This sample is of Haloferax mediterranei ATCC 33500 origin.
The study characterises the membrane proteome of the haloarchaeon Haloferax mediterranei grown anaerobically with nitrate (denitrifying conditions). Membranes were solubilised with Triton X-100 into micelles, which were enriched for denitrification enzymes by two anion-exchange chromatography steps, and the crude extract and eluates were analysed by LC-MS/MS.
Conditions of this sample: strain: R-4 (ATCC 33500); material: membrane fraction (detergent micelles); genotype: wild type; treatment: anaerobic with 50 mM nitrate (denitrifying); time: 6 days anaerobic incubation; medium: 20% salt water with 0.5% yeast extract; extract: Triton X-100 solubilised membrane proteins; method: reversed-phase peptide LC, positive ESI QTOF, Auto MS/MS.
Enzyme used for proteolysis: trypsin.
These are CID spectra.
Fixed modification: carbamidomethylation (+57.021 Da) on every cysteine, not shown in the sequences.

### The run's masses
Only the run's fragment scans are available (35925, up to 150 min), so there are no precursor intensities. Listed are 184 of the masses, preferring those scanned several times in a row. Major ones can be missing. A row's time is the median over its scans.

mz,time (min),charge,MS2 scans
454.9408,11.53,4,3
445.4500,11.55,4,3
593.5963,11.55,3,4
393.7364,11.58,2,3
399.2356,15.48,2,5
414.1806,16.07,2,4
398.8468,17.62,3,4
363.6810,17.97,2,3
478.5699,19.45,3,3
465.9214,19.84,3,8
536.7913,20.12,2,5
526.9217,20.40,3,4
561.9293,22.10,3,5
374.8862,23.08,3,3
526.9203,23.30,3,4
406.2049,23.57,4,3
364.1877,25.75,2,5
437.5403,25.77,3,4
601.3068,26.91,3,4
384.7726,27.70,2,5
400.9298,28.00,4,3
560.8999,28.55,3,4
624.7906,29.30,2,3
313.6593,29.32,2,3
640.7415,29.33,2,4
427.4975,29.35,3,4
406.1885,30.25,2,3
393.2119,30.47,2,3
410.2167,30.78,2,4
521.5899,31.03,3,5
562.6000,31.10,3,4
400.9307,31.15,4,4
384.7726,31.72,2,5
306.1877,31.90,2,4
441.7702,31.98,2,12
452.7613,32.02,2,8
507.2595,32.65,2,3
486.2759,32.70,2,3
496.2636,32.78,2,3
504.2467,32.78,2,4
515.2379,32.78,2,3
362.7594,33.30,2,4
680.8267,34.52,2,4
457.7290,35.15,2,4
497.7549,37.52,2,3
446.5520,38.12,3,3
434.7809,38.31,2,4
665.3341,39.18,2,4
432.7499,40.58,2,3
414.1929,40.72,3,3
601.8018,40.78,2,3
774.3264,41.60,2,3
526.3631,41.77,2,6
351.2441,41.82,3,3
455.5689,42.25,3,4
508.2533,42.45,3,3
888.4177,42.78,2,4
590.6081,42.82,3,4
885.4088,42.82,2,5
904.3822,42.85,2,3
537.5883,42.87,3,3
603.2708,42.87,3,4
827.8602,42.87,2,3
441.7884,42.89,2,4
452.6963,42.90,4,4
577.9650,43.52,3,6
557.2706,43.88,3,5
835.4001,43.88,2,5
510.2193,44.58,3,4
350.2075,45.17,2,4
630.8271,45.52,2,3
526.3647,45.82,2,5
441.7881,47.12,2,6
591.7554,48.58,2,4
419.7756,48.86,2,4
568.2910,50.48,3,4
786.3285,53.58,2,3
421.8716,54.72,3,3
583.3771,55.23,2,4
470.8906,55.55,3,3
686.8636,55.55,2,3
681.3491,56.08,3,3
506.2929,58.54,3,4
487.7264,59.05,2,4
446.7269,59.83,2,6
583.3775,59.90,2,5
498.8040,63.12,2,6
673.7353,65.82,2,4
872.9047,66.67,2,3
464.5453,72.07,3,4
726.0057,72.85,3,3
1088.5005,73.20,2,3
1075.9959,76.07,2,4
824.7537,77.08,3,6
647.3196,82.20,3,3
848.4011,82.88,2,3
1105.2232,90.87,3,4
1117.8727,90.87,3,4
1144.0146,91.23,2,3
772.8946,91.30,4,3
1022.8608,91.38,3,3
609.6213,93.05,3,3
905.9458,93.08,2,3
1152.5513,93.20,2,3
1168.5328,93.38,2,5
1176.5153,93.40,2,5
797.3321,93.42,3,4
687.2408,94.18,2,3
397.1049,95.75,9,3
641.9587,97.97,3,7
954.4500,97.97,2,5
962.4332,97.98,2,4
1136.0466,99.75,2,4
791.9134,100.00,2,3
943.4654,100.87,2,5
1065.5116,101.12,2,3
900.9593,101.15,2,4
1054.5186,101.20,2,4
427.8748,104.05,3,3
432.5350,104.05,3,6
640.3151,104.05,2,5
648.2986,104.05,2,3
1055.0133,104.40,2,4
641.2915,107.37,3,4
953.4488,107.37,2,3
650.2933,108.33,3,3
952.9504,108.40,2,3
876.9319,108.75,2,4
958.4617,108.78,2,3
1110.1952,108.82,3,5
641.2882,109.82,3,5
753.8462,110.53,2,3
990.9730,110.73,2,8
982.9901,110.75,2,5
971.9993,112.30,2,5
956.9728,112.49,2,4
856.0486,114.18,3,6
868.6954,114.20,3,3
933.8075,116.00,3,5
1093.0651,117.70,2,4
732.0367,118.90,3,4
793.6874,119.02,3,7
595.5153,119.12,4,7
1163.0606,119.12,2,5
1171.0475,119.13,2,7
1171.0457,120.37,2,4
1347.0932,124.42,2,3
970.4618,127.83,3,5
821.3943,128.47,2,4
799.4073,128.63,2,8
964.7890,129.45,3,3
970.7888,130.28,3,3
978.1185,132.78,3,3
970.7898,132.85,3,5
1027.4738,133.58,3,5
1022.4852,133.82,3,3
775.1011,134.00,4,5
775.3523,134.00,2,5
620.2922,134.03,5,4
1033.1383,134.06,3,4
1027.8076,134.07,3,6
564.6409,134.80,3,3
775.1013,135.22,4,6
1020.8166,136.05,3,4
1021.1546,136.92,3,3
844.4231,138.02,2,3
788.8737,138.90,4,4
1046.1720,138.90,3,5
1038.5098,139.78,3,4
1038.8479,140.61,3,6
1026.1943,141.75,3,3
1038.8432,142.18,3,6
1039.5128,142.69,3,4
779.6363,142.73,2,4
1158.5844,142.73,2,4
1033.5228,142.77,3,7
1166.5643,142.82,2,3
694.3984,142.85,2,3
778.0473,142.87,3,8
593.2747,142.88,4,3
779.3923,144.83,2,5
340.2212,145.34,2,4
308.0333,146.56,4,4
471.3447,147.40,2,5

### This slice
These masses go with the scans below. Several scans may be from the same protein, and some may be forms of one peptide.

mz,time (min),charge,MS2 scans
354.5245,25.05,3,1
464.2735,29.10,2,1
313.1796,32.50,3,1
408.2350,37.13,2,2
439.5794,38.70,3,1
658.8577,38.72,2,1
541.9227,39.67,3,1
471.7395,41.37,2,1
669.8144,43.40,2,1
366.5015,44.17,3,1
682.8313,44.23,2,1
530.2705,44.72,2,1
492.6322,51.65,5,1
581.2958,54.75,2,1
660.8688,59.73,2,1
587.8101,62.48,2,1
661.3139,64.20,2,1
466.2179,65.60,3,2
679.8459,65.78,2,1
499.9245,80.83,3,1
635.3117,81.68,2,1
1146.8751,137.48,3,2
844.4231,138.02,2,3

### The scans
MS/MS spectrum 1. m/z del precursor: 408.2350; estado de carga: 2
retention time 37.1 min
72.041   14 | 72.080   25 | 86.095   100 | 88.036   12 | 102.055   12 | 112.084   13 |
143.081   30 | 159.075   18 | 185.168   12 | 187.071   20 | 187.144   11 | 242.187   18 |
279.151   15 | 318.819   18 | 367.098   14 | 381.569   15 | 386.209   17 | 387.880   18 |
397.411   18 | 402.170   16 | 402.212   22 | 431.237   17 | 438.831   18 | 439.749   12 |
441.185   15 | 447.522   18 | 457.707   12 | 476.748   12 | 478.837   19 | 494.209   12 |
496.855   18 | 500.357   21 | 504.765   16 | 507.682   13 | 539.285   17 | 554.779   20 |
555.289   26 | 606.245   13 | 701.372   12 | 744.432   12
Fragment annotation:
72.080 → imm(V)
86.095 → imm(L/I)
102.055 → imm(E)
159.075 → a2
187.071 → b2
500.357 → y4
744.432 → y6
Likeliest peptide: ADELVIR
Chance of being right: 90%
Protein: Inosine-5'-monophosphate dehydrogenase (guaB, I3R435)

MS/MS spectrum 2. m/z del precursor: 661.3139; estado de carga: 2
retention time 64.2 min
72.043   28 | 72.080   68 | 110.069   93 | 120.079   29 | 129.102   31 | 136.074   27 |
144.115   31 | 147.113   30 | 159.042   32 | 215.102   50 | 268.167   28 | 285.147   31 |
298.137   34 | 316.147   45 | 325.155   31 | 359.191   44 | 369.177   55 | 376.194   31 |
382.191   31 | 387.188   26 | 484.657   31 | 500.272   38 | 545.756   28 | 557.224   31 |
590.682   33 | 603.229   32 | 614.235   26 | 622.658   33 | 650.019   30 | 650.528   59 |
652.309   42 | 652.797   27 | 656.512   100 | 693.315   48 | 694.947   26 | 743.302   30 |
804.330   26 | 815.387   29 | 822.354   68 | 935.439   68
Fragment annotation:
72.080 → imm(V)
215.102 → b2
298.137 → b3-18
316.147 → b3
359.191 → a4
369.177 → b4-18
376.194 → y3
387.188 → b4
500.272 → b5
545.756 → y9-17^2
652.309 → p-18^2
652.797 → p-17^2
693.315 → y5
815.387 → b7
822.354 → y6
935.439 → y7
Likeliest peptide: VDTALEWMSNR
Chance of being right: 99%
Protein: Arylsulfatase (aslA, I3R4Y1)

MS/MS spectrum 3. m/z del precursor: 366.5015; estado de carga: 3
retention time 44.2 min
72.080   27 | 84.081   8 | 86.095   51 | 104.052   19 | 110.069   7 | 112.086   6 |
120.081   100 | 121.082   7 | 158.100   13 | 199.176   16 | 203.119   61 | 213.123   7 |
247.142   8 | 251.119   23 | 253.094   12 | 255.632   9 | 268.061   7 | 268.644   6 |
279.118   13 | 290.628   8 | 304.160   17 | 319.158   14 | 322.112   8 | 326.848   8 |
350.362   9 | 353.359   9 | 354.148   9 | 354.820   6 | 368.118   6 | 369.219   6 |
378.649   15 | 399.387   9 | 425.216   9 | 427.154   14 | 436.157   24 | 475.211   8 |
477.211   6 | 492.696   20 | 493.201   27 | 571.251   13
Fragment annotation:
86.095 → imm(L/I)
112.086 → imm(R-17)
199.176 → a2
304.160 → y2
322.112 → y5^2
378.649 → y6^2
427.154 → y7-18^2
436.157 → y7^2
492.696 → y8^2
Likeliest peptide: LIDLDADER and a potassium ion in place of a proton (+37.956 Da), position not fixed by the fragments
Chance of being right: 90%
Protein: Small ribosomal subunit protein uS10 (rps10P, I3R1H4)

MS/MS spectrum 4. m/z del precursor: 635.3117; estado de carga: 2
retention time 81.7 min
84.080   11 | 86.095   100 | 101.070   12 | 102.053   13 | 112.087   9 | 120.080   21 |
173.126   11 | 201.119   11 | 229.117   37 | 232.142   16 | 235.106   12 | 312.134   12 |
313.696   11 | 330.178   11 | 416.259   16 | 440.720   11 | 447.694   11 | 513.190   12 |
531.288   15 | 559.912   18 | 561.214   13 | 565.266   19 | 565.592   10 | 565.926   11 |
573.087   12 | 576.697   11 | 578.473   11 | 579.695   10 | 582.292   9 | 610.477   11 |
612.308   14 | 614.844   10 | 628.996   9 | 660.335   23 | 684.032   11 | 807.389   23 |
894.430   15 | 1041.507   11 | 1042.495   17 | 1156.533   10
Fragment annotation:
86.095 → imm(L/I)
112.087 → imm(R-17)
120.080 → imm(F)
201.119 → a2
229.117 → b2
232.142 → y2
235.106 → int(FS)
416.259 → y4
531.288 → y5
660.335 → y6
807.389 → y7
894.430 → y8
1041.507 → y9
1156.533 → y10
Likeliest peptide: IDFSFEDALGR
Chance of being right: 99%
Protein: Threonine--tRNA ligase (thrS, I3R5H0)

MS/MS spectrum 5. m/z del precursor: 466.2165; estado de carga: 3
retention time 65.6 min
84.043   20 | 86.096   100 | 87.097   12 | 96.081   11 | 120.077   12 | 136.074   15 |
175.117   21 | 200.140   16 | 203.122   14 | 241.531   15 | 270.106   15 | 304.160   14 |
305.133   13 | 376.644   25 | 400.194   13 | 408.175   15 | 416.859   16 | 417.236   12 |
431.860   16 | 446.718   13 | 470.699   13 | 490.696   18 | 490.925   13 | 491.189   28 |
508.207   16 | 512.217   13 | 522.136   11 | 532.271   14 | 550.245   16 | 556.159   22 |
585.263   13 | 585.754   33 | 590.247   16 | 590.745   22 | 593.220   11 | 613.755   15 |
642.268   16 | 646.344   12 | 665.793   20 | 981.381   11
Fragment annotation:
86.096 → imm(L/I)
175.117 → y1
200.140 → a2
304.160 → y2
508.207 → b4
532.271 → y4
Likeliest peptide: NIIEEDLDIER + a calcium ion in place of two protons (+37.947 Da) (site open)
Chance of being right: 75%
Protein: Threonine--tRNA ligase (thrS, I3R5H0), if the peptide is right

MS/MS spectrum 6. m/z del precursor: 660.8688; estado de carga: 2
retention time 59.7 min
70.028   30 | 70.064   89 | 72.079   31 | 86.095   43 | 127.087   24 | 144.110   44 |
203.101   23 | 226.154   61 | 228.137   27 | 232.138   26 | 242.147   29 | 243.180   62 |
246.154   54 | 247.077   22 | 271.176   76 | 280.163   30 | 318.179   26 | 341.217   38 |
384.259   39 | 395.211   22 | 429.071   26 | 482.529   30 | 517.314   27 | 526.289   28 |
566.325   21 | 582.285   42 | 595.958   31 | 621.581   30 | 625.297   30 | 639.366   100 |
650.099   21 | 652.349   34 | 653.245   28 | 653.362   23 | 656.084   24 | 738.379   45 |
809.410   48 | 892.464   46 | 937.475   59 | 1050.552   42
Fragment annotation:
72.079 → imm(V)
86.095 → imm(L/I)
232.138 → y2
243.180 → a2
271.176 → b2
341.217 → int(VLQ)
384.259 → b3
395.211 → y3
566.325 → b5-17
625.297 → y5
652.349 → p-17^2
738.379 → y6
809.410 → y7
937.475 → y8
1050.552 → y9
Likeliest peptide: K[+43.0058]VLQALETYGR
Chance of being right: 90%
Protein: Threonine--tRNA ligase (thrS, I3R5H0)

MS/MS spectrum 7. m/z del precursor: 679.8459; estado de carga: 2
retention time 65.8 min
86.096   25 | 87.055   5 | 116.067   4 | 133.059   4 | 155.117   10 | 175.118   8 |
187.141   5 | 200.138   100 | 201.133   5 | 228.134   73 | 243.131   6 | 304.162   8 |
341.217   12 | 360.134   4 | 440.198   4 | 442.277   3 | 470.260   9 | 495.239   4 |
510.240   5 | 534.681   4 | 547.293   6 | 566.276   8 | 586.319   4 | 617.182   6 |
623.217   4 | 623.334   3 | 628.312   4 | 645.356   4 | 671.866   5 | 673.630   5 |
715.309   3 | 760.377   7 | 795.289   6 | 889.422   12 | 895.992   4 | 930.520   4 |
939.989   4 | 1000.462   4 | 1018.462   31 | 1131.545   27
Fragment annotation:
86.096 → imm(L/I)
87.055 → a1
175.118 → y1
200.138 → a2
228.134 → b2
243.131 → int(IE)
304.162 → y2
341.217 → b3
470.260 → b4
566.276 → y9^2
645.356 → y5
760.377 → y6
889.422 → y7
1000.462 → y8-18
1018.462 → y8
1131.545 → y9
Likeliest peptide: NIIEEDLDIER
Chance of being right: 99%
Protein: Threonine--tRNA ligase (thrS, I3R5H0)

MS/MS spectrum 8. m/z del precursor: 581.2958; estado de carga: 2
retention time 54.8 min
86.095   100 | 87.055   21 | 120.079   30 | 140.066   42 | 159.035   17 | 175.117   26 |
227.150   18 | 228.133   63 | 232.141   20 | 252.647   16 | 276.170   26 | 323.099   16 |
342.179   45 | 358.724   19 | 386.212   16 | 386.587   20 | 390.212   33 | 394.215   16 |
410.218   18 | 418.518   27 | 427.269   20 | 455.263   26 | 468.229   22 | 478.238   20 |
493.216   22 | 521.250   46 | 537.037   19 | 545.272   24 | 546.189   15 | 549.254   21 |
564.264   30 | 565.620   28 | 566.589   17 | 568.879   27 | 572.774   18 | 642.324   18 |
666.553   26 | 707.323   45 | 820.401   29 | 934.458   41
Fragment annotation:
86.095 → imm(L/I)
87.055 → imm(N)
175.117 → y1
228.133 → b2
276.170 → y2
342.179 → b3
390.212 → y3
427.269 → a4
455.263 → b4
521.250 → y4
572.774 → p-17^2
707.323 → y5
820.401 → y6
934.458 → y7
Likeliest peptide: LNNLWMNTR
Chance of being right: 99%
Protein: Arylsulfatase (aslA, I3R4Y1)

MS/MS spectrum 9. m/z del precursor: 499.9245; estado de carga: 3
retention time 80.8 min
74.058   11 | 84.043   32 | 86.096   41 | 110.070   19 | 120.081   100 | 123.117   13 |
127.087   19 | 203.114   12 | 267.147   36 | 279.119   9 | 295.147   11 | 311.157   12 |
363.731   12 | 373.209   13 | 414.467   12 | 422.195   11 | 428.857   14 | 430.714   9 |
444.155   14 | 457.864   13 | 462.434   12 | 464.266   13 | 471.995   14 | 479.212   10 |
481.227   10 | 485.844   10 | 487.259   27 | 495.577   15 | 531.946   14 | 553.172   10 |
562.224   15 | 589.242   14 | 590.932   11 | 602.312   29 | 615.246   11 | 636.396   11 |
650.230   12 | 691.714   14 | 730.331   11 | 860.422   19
Fragment annotation:
84.043 → imm(E-18)
86.096 → imm(L/I)
110.070 → imm(H)
120.081 → imm(F)
267.147 → a2
295.147 → b2
422.195 → y7-17^2
430.714 → y7^2
487.259 → y8^2
602.312 → y10^2
860.422 → y7
Likeliest peptide: FFMVLIEHYNGK
Chance of being right: 90%
Protein: Threonine--tRNA ligase (thrS, I3R5H0)

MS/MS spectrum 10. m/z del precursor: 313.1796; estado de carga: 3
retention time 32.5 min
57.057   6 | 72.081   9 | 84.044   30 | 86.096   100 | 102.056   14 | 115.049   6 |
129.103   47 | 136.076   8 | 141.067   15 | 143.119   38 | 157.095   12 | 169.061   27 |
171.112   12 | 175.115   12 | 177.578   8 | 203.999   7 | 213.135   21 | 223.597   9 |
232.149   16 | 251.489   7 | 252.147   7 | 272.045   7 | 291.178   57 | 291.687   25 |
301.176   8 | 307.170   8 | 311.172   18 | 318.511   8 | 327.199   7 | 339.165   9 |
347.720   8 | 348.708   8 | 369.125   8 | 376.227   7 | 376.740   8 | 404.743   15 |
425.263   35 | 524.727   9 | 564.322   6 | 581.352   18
Fragment annotation:
72.081 → imm(V)
84.044 → imm(E-18)
86.096 → imm(L/I)
102.056 → a1
115.049 → int(GG)
143.119 → int(GL-28)
169.061 → b2-18
171.112 → int(GL)
213.135 → y3^2
232.149 → y6^3
291.178 → y5^2
307.170 → p-18^3
339.165 → b4-18
347.720 → y6^2
376.227 → y7^2
404.743 → y8^2
425.263 → y3
564.322 → y5-17
581.352 → y5
Likeliest peptide: EGGLGVLHR
Chance of being right: 99%
Protein: Inosine-5'-monophosphate dehydrogenase (guaB, I3R435)

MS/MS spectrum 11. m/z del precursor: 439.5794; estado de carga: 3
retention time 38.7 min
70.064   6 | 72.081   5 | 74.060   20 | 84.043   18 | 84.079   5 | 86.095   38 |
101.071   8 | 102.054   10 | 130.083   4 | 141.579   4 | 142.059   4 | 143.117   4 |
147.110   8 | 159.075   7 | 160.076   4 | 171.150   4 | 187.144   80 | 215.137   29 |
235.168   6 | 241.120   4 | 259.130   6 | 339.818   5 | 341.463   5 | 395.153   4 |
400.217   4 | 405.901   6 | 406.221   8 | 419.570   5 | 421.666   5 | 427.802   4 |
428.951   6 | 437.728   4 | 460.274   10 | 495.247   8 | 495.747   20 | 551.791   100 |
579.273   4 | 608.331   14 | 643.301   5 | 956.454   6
Fragment annotation:
74.060 → y1^2
84.043 → imm(E-18)
84.079 → imm(K-17)
86.095 → imm(L/I)
102.054 → imm(E)
147.110 → y1
187.144 → a2
215.137 → b2
259.130 → y2-17
437.728 → y7^2
460.274 → y4
495.247 → y8^2
551.791 → y9^2
608.331 → y10^2
Likeliest peptide: TLIDREEALEK
Chance of being right: 90%
Protein: Threonine--tRNA ligase (thrS, I3R5H0)

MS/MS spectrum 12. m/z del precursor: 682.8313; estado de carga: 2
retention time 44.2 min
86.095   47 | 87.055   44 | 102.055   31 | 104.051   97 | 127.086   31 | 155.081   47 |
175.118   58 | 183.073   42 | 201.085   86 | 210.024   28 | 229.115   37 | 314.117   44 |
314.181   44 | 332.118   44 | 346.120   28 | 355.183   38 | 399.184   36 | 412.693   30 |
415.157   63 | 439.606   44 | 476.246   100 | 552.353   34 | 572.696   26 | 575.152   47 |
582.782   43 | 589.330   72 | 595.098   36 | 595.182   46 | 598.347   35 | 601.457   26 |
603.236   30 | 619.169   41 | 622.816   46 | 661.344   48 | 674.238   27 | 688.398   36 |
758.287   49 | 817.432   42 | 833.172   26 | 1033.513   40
Fragment annotation:
86.095 → imm(L/I)
102.055 → a1
104.051 → imm(M)
175.118 → y1
201.085 → b2
314.117 → b3-18
476.246 → y4
582.782 → y10^2
589.330 → y5
688.398 → y6
817.432 → y7
1033.513 → y9
Likeliest peptide: EAMTDEVITAER
Chance of being right: 90%
Protein: Inosine-5'-monophosphate dehydrogenase (guaB, I3R435)

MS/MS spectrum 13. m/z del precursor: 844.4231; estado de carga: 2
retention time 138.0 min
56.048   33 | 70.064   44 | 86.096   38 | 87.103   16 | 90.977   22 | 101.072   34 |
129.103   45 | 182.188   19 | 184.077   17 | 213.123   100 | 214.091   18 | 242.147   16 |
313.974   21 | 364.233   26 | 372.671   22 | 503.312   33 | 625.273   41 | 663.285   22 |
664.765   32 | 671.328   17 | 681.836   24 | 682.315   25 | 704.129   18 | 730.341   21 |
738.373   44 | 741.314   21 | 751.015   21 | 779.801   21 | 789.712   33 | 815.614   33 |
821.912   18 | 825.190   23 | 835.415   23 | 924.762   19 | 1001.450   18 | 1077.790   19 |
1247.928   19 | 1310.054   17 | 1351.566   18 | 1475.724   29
Fragment annotation: nothing assigned
Likeliest peptide: no peptide assigned

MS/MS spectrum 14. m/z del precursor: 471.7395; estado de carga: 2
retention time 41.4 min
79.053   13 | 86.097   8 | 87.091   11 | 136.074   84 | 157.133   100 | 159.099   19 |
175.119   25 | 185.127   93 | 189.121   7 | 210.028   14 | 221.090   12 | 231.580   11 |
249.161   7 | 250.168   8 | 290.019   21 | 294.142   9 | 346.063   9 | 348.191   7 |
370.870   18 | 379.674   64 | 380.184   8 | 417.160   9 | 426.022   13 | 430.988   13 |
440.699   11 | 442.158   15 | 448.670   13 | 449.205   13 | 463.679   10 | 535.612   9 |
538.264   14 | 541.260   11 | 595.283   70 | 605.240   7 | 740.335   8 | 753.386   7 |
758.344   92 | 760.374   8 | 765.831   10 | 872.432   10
Fragment annotation:
86.097 → imm(L/I)
136.074 → imm(Y)
157.133 → a2
175.119 → y1
185.127 → b2
221.090 → int(YG)
348.191 → b3
379.674 → y6^2
538.264 → y4
595.283 → y5
740.335 → y6-18
758.344 → y6
Likeliest peptide: ALYGSFER
Chance of being right: 95%
Protein: Threonine--tRNA ligase (thrS, I3R5H0)

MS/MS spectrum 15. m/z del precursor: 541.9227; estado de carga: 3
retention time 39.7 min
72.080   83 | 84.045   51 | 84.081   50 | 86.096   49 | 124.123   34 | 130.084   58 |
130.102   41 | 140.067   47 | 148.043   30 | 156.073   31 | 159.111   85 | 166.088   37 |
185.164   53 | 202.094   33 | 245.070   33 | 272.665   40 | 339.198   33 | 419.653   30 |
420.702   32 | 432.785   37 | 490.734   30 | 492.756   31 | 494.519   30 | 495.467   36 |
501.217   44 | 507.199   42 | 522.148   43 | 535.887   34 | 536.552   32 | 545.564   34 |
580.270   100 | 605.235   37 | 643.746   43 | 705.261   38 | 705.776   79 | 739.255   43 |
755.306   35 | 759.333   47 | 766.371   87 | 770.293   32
Fragment annotation:
72.080 → imm(V)
84.045 → imm(E-18)
420.702 → b7-18^2
490.734 → y8^2
580.270 → y4
759.333 → b6
766.371 → y6
Likeliest peptide: ERETQDVSVEEFR
Chance of being right: 90%
Protein: Threonine--tRNA ligase (thrS, I3R5H0)

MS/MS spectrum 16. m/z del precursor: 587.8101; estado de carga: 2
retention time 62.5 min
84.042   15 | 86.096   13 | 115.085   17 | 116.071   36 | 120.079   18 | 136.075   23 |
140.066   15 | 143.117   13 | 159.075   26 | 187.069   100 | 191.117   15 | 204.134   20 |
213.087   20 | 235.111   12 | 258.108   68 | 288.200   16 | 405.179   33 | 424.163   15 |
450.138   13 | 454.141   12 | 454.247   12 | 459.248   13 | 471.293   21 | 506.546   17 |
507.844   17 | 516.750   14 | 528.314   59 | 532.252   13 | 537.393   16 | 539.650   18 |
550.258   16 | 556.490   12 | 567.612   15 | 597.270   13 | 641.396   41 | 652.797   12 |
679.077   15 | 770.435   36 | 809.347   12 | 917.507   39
Fragment annotation:
86.096 → imm(L/I)
120.079 → imm(F)
159.075 → a2
187.069 → b2
204.134 → y2
258.108 → b3
405.179 → b4
471.293 → y5
528.314 → y6
641.396 → y7
770.435 → y8
917.507 → y9
Likeliest peptide: DAAFEIGPGLGK
Chance of being right: 99%
Protein: Threonine--tRNA ligase (thrS, I3R5H0)

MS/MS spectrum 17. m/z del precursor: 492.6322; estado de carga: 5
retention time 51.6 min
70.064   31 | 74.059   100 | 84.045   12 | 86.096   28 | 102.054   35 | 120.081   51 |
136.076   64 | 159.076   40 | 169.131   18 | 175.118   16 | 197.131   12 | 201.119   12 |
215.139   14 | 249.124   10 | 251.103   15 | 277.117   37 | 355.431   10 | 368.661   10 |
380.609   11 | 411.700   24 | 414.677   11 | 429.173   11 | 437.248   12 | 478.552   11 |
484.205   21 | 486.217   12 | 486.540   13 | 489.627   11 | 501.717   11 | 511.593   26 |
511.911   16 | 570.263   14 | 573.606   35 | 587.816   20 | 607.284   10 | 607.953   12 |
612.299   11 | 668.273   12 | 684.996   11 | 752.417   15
Fragment annotation:
70.064 → imm(P)
74.059 → imm(T)
84.045 → imm(E-18)
86.096 → imm(L/I)
102.054 → imm(E)
120.081 → imm(F)
136.076 → imm(Y)
159.076 → int(TG)
175.118 → y1
249.124 → a2
251.103 → int(SY)
277.117 → b2
511.593 → y12^3
573.606 → y14^3
587.816 → y9^2
607.284 → y15^3
752.417 → y6
Likeliest peptide: FELSYTGEDNEEHRPVMIHR
Chance of being right: 80%
Protein: Threonine--tRNA ligase (thrS, I3R5H0), if the peptide is right

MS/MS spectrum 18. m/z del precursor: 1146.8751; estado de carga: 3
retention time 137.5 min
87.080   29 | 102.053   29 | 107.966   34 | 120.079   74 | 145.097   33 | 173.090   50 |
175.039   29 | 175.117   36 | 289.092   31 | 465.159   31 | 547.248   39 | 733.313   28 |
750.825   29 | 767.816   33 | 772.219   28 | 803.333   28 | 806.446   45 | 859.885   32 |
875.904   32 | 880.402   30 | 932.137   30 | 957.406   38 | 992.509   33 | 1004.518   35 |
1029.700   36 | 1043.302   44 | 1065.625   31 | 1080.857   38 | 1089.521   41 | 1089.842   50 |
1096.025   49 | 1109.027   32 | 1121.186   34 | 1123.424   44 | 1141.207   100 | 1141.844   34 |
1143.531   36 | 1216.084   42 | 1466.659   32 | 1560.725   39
Fragment annotation: nothing assigned
Likeliest peptide: no reliable match

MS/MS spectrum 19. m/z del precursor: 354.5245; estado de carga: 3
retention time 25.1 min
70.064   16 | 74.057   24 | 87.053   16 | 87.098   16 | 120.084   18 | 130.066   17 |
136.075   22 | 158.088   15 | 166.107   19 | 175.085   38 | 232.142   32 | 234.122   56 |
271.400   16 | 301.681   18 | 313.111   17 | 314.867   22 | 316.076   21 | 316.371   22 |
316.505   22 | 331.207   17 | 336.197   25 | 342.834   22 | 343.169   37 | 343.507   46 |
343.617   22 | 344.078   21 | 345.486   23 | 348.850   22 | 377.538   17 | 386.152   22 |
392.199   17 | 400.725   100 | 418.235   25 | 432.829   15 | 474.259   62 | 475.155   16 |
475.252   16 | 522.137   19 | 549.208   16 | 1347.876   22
Fragment annotation:
70.064 → imm(P)
166.107 → y3^2
232.142 → y2
234.122 → a2
316.505 → y8^3
331.207 → y3
336.197 → y6^2
348.850 → p-17^3
392.199 → y7-17^2
400.725 → y7^2
418.235 → y4
474.259 → y8^2
Likeliest peptide: NFERPSVGR
Chance of being right: 90%
Protein: DUF5808 domain-containing protein (HFX_1985, I3R618)

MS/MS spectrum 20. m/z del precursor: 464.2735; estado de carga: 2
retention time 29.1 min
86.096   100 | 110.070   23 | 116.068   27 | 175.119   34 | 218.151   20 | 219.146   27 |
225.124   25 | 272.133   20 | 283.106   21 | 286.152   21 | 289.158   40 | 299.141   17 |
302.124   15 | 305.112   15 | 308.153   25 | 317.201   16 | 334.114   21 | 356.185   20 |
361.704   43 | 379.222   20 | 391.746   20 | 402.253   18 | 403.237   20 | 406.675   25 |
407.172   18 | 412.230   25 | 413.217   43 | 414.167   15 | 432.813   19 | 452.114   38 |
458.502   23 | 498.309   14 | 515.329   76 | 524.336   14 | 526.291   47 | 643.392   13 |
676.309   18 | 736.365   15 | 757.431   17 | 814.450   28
Fragment annotation:
86.096 → imm(L/I)
175.119 → y1
272.133 → y2-17
289.158 → y2
379.222 → y6^2
402.253 → y3
413.217 → b4
498.309 → y4-17
515.329 → y4
526.291 → b5
643.392 → y5
757.431 → y6
814.450 → y7
Likeliest peptide: IGNQIINR
Chance of being right: 99%
Protein: Glycosyl transferase (gtl, I3R4X6)

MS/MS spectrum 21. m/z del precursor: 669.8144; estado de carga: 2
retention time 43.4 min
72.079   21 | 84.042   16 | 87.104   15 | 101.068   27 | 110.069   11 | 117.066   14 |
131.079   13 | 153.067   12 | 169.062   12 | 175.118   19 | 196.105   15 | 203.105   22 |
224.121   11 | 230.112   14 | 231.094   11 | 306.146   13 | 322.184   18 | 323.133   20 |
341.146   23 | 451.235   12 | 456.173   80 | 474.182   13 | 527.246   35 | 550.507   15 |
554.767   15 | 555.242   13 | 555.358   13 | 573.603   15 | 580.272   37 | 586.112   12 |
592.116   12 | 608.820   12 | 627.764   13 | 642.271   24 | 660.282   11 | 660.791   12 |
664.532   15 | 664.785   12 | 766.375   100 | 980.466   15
Fragment annotation:
72.079 → imm(V)
175.118 → y1
203.105 → a2
230.112 → int(TQ)
231.094 → b2
322.184 → y2
341.146 → b3-18
451.235 → y3
456.173 → b4-18
474.182 → b4
554.767 → y9^2
555.242 → b5-18
580.272 → y4
642.271 → b6-18
660.282 → b6
766.375 → y6
980.466 → y8
Likeliest peptide: ETQDVSVEEFR
Chance of being right: 99%
Protein: Threonine--tRNA ligase (thrS, I3R5H0)

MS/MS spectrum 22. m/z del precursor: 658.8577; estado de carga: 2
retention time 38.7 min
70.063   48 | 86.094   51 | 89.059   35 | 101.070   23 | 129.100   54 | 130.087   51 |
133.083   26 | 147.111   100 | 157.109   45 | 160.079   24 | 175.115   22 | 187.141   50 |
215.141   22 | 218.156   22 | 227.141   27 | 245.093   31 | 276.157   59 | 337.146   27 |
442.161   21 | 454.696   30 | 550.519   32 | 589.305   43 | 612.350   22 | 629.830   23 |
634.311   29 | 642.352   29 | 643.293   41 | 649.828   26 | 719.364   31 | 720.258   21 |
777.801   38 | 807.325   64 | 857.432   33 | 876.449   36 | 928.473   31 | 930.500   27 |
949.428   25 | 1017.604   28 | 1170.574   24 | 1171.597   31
Fragment annotation:
86.094 → imm(L/I)
129.100 → y1-18
130.087 → y1-17
147.111 → y1
187.141 → a2
215.141 → b2
276.157 → y2
857.432 → b7
928.473 → b8
Likeliest peptide: TLIDREEALEK
Chance of being right: 98%
Protein: Threonine--tRNA ligase (thrS, I3R5H0)

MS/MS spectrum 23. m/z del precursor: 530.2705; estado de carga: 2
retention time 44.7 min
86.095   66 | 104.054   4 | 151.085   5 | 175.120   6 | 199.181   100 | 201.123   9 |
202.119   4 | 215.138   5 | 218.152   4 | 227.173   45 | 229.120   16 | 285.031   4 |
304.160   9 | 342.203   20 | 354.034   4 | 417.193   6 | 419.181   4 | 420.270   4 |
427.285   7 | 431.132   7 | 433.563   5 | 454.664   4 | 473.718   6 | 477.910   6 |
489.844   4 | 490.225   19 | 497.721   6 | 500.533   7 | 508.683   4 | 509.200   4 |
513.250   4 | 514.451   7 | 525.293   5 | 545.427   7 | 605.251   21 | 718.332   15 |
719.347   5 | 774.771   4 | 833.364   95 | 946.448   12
Fragment annotation:
86.095 → imm(L/I)
175.120 → y1
199.181 → a2
201.123 → int(ID-28)
227.173 → b2
229.120 → int(ID)
304.160 → y2
342.203 → b3
417.193 → y7^2
419.181 → y3
490.225 → y4
605.251 → y5
718.332 → y6
833.364 → y7
946.448 → y8
Likeliest peptide: LIDLDADER
Chance of being right: 99%
Protein: Small ribosomal subunit protein uS10 (rps10P, I3R1H4)

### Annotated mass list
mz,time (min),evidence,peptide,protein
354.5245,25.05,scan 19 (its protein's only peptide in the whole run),NFERPSVGR,DUF5808 domain-containing protein (I3R618) (rests on one peptide)
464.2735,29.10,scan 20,IGNQIINR,gtl
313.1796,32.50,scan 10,EGGLGVLHR,guaB
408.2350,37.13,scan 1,ADELVIR,guaB
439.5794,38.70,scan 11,TLIDREEALEK,thrS
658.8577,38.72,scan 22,TLIDREEALEK,thrS
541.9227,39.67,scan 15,ERETQDVSVEEFR,thrS
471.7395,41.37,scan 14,ALYGSFER,thrS
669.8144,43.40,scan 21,ETQDVSVEEFR,thrS
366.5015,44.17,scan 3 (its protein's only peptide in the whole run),"LIDLDADER plus a potassium ion in place of a proton (+37.956 Da), site not determined",rps10P (rests on one peptide)
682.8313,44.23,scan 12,EAMTDEVITAER,guaB
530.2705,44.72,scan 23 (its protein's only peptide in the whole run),LIDLDADER,rps10P (rests on one peptide)
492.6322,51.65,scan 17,FELSYTGEDNEEHRPVMIHR (uncertain),"thrS, if the peptide is right"
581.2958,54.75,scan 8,LNNLWMNTR,aslA
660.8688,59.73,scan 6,K[+43.0058]VLQALETYGR,thrS
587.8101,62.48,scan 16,DAAFEIGPGLGK,thrS
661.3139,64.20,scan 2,VDTALEWMSNR,aslA
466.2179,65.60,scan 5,"NIIEEDLDIER and a calcium ion in place of two protons (+37.947 Da), position not fixed by the fragments (uncertain)","thrS, if the peptide is right"
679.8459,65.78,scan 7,NIIEEDLDIER,thrS
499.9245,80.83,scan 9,FFMVLIEHYNGK,thrS
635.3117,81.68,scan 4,IDFSFEDALGR,thrS
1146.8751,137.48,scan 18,unknown,-
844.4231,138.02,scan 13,unknown,-

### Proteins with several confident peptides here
- Scans 1, 10 and 12: 3 peptides of Inosine-5'-monophosphate dehydrogenase (guaB, I3R435). These scans cover residues 76-84, 101-107 and 167-178 of its 498 residues.
- Scans 2 and 8: 2 peptides of Arylsulfatase (aslA, I3R4Y1). These scans cover residues 10-18 and 173-183 of its 449 residues.
- Scans 4, 6, 7, 9, 11, 14, 15, 16, 21 and 22: 9 peptides of Threonine--tRNA ligase (thrS, I3R5H0). These scans cover residues 24-35, 127-148, 272-282, 465-475, 512-531 and 610-622 of its 642 residues. Scans 5 and 17 may belong here too.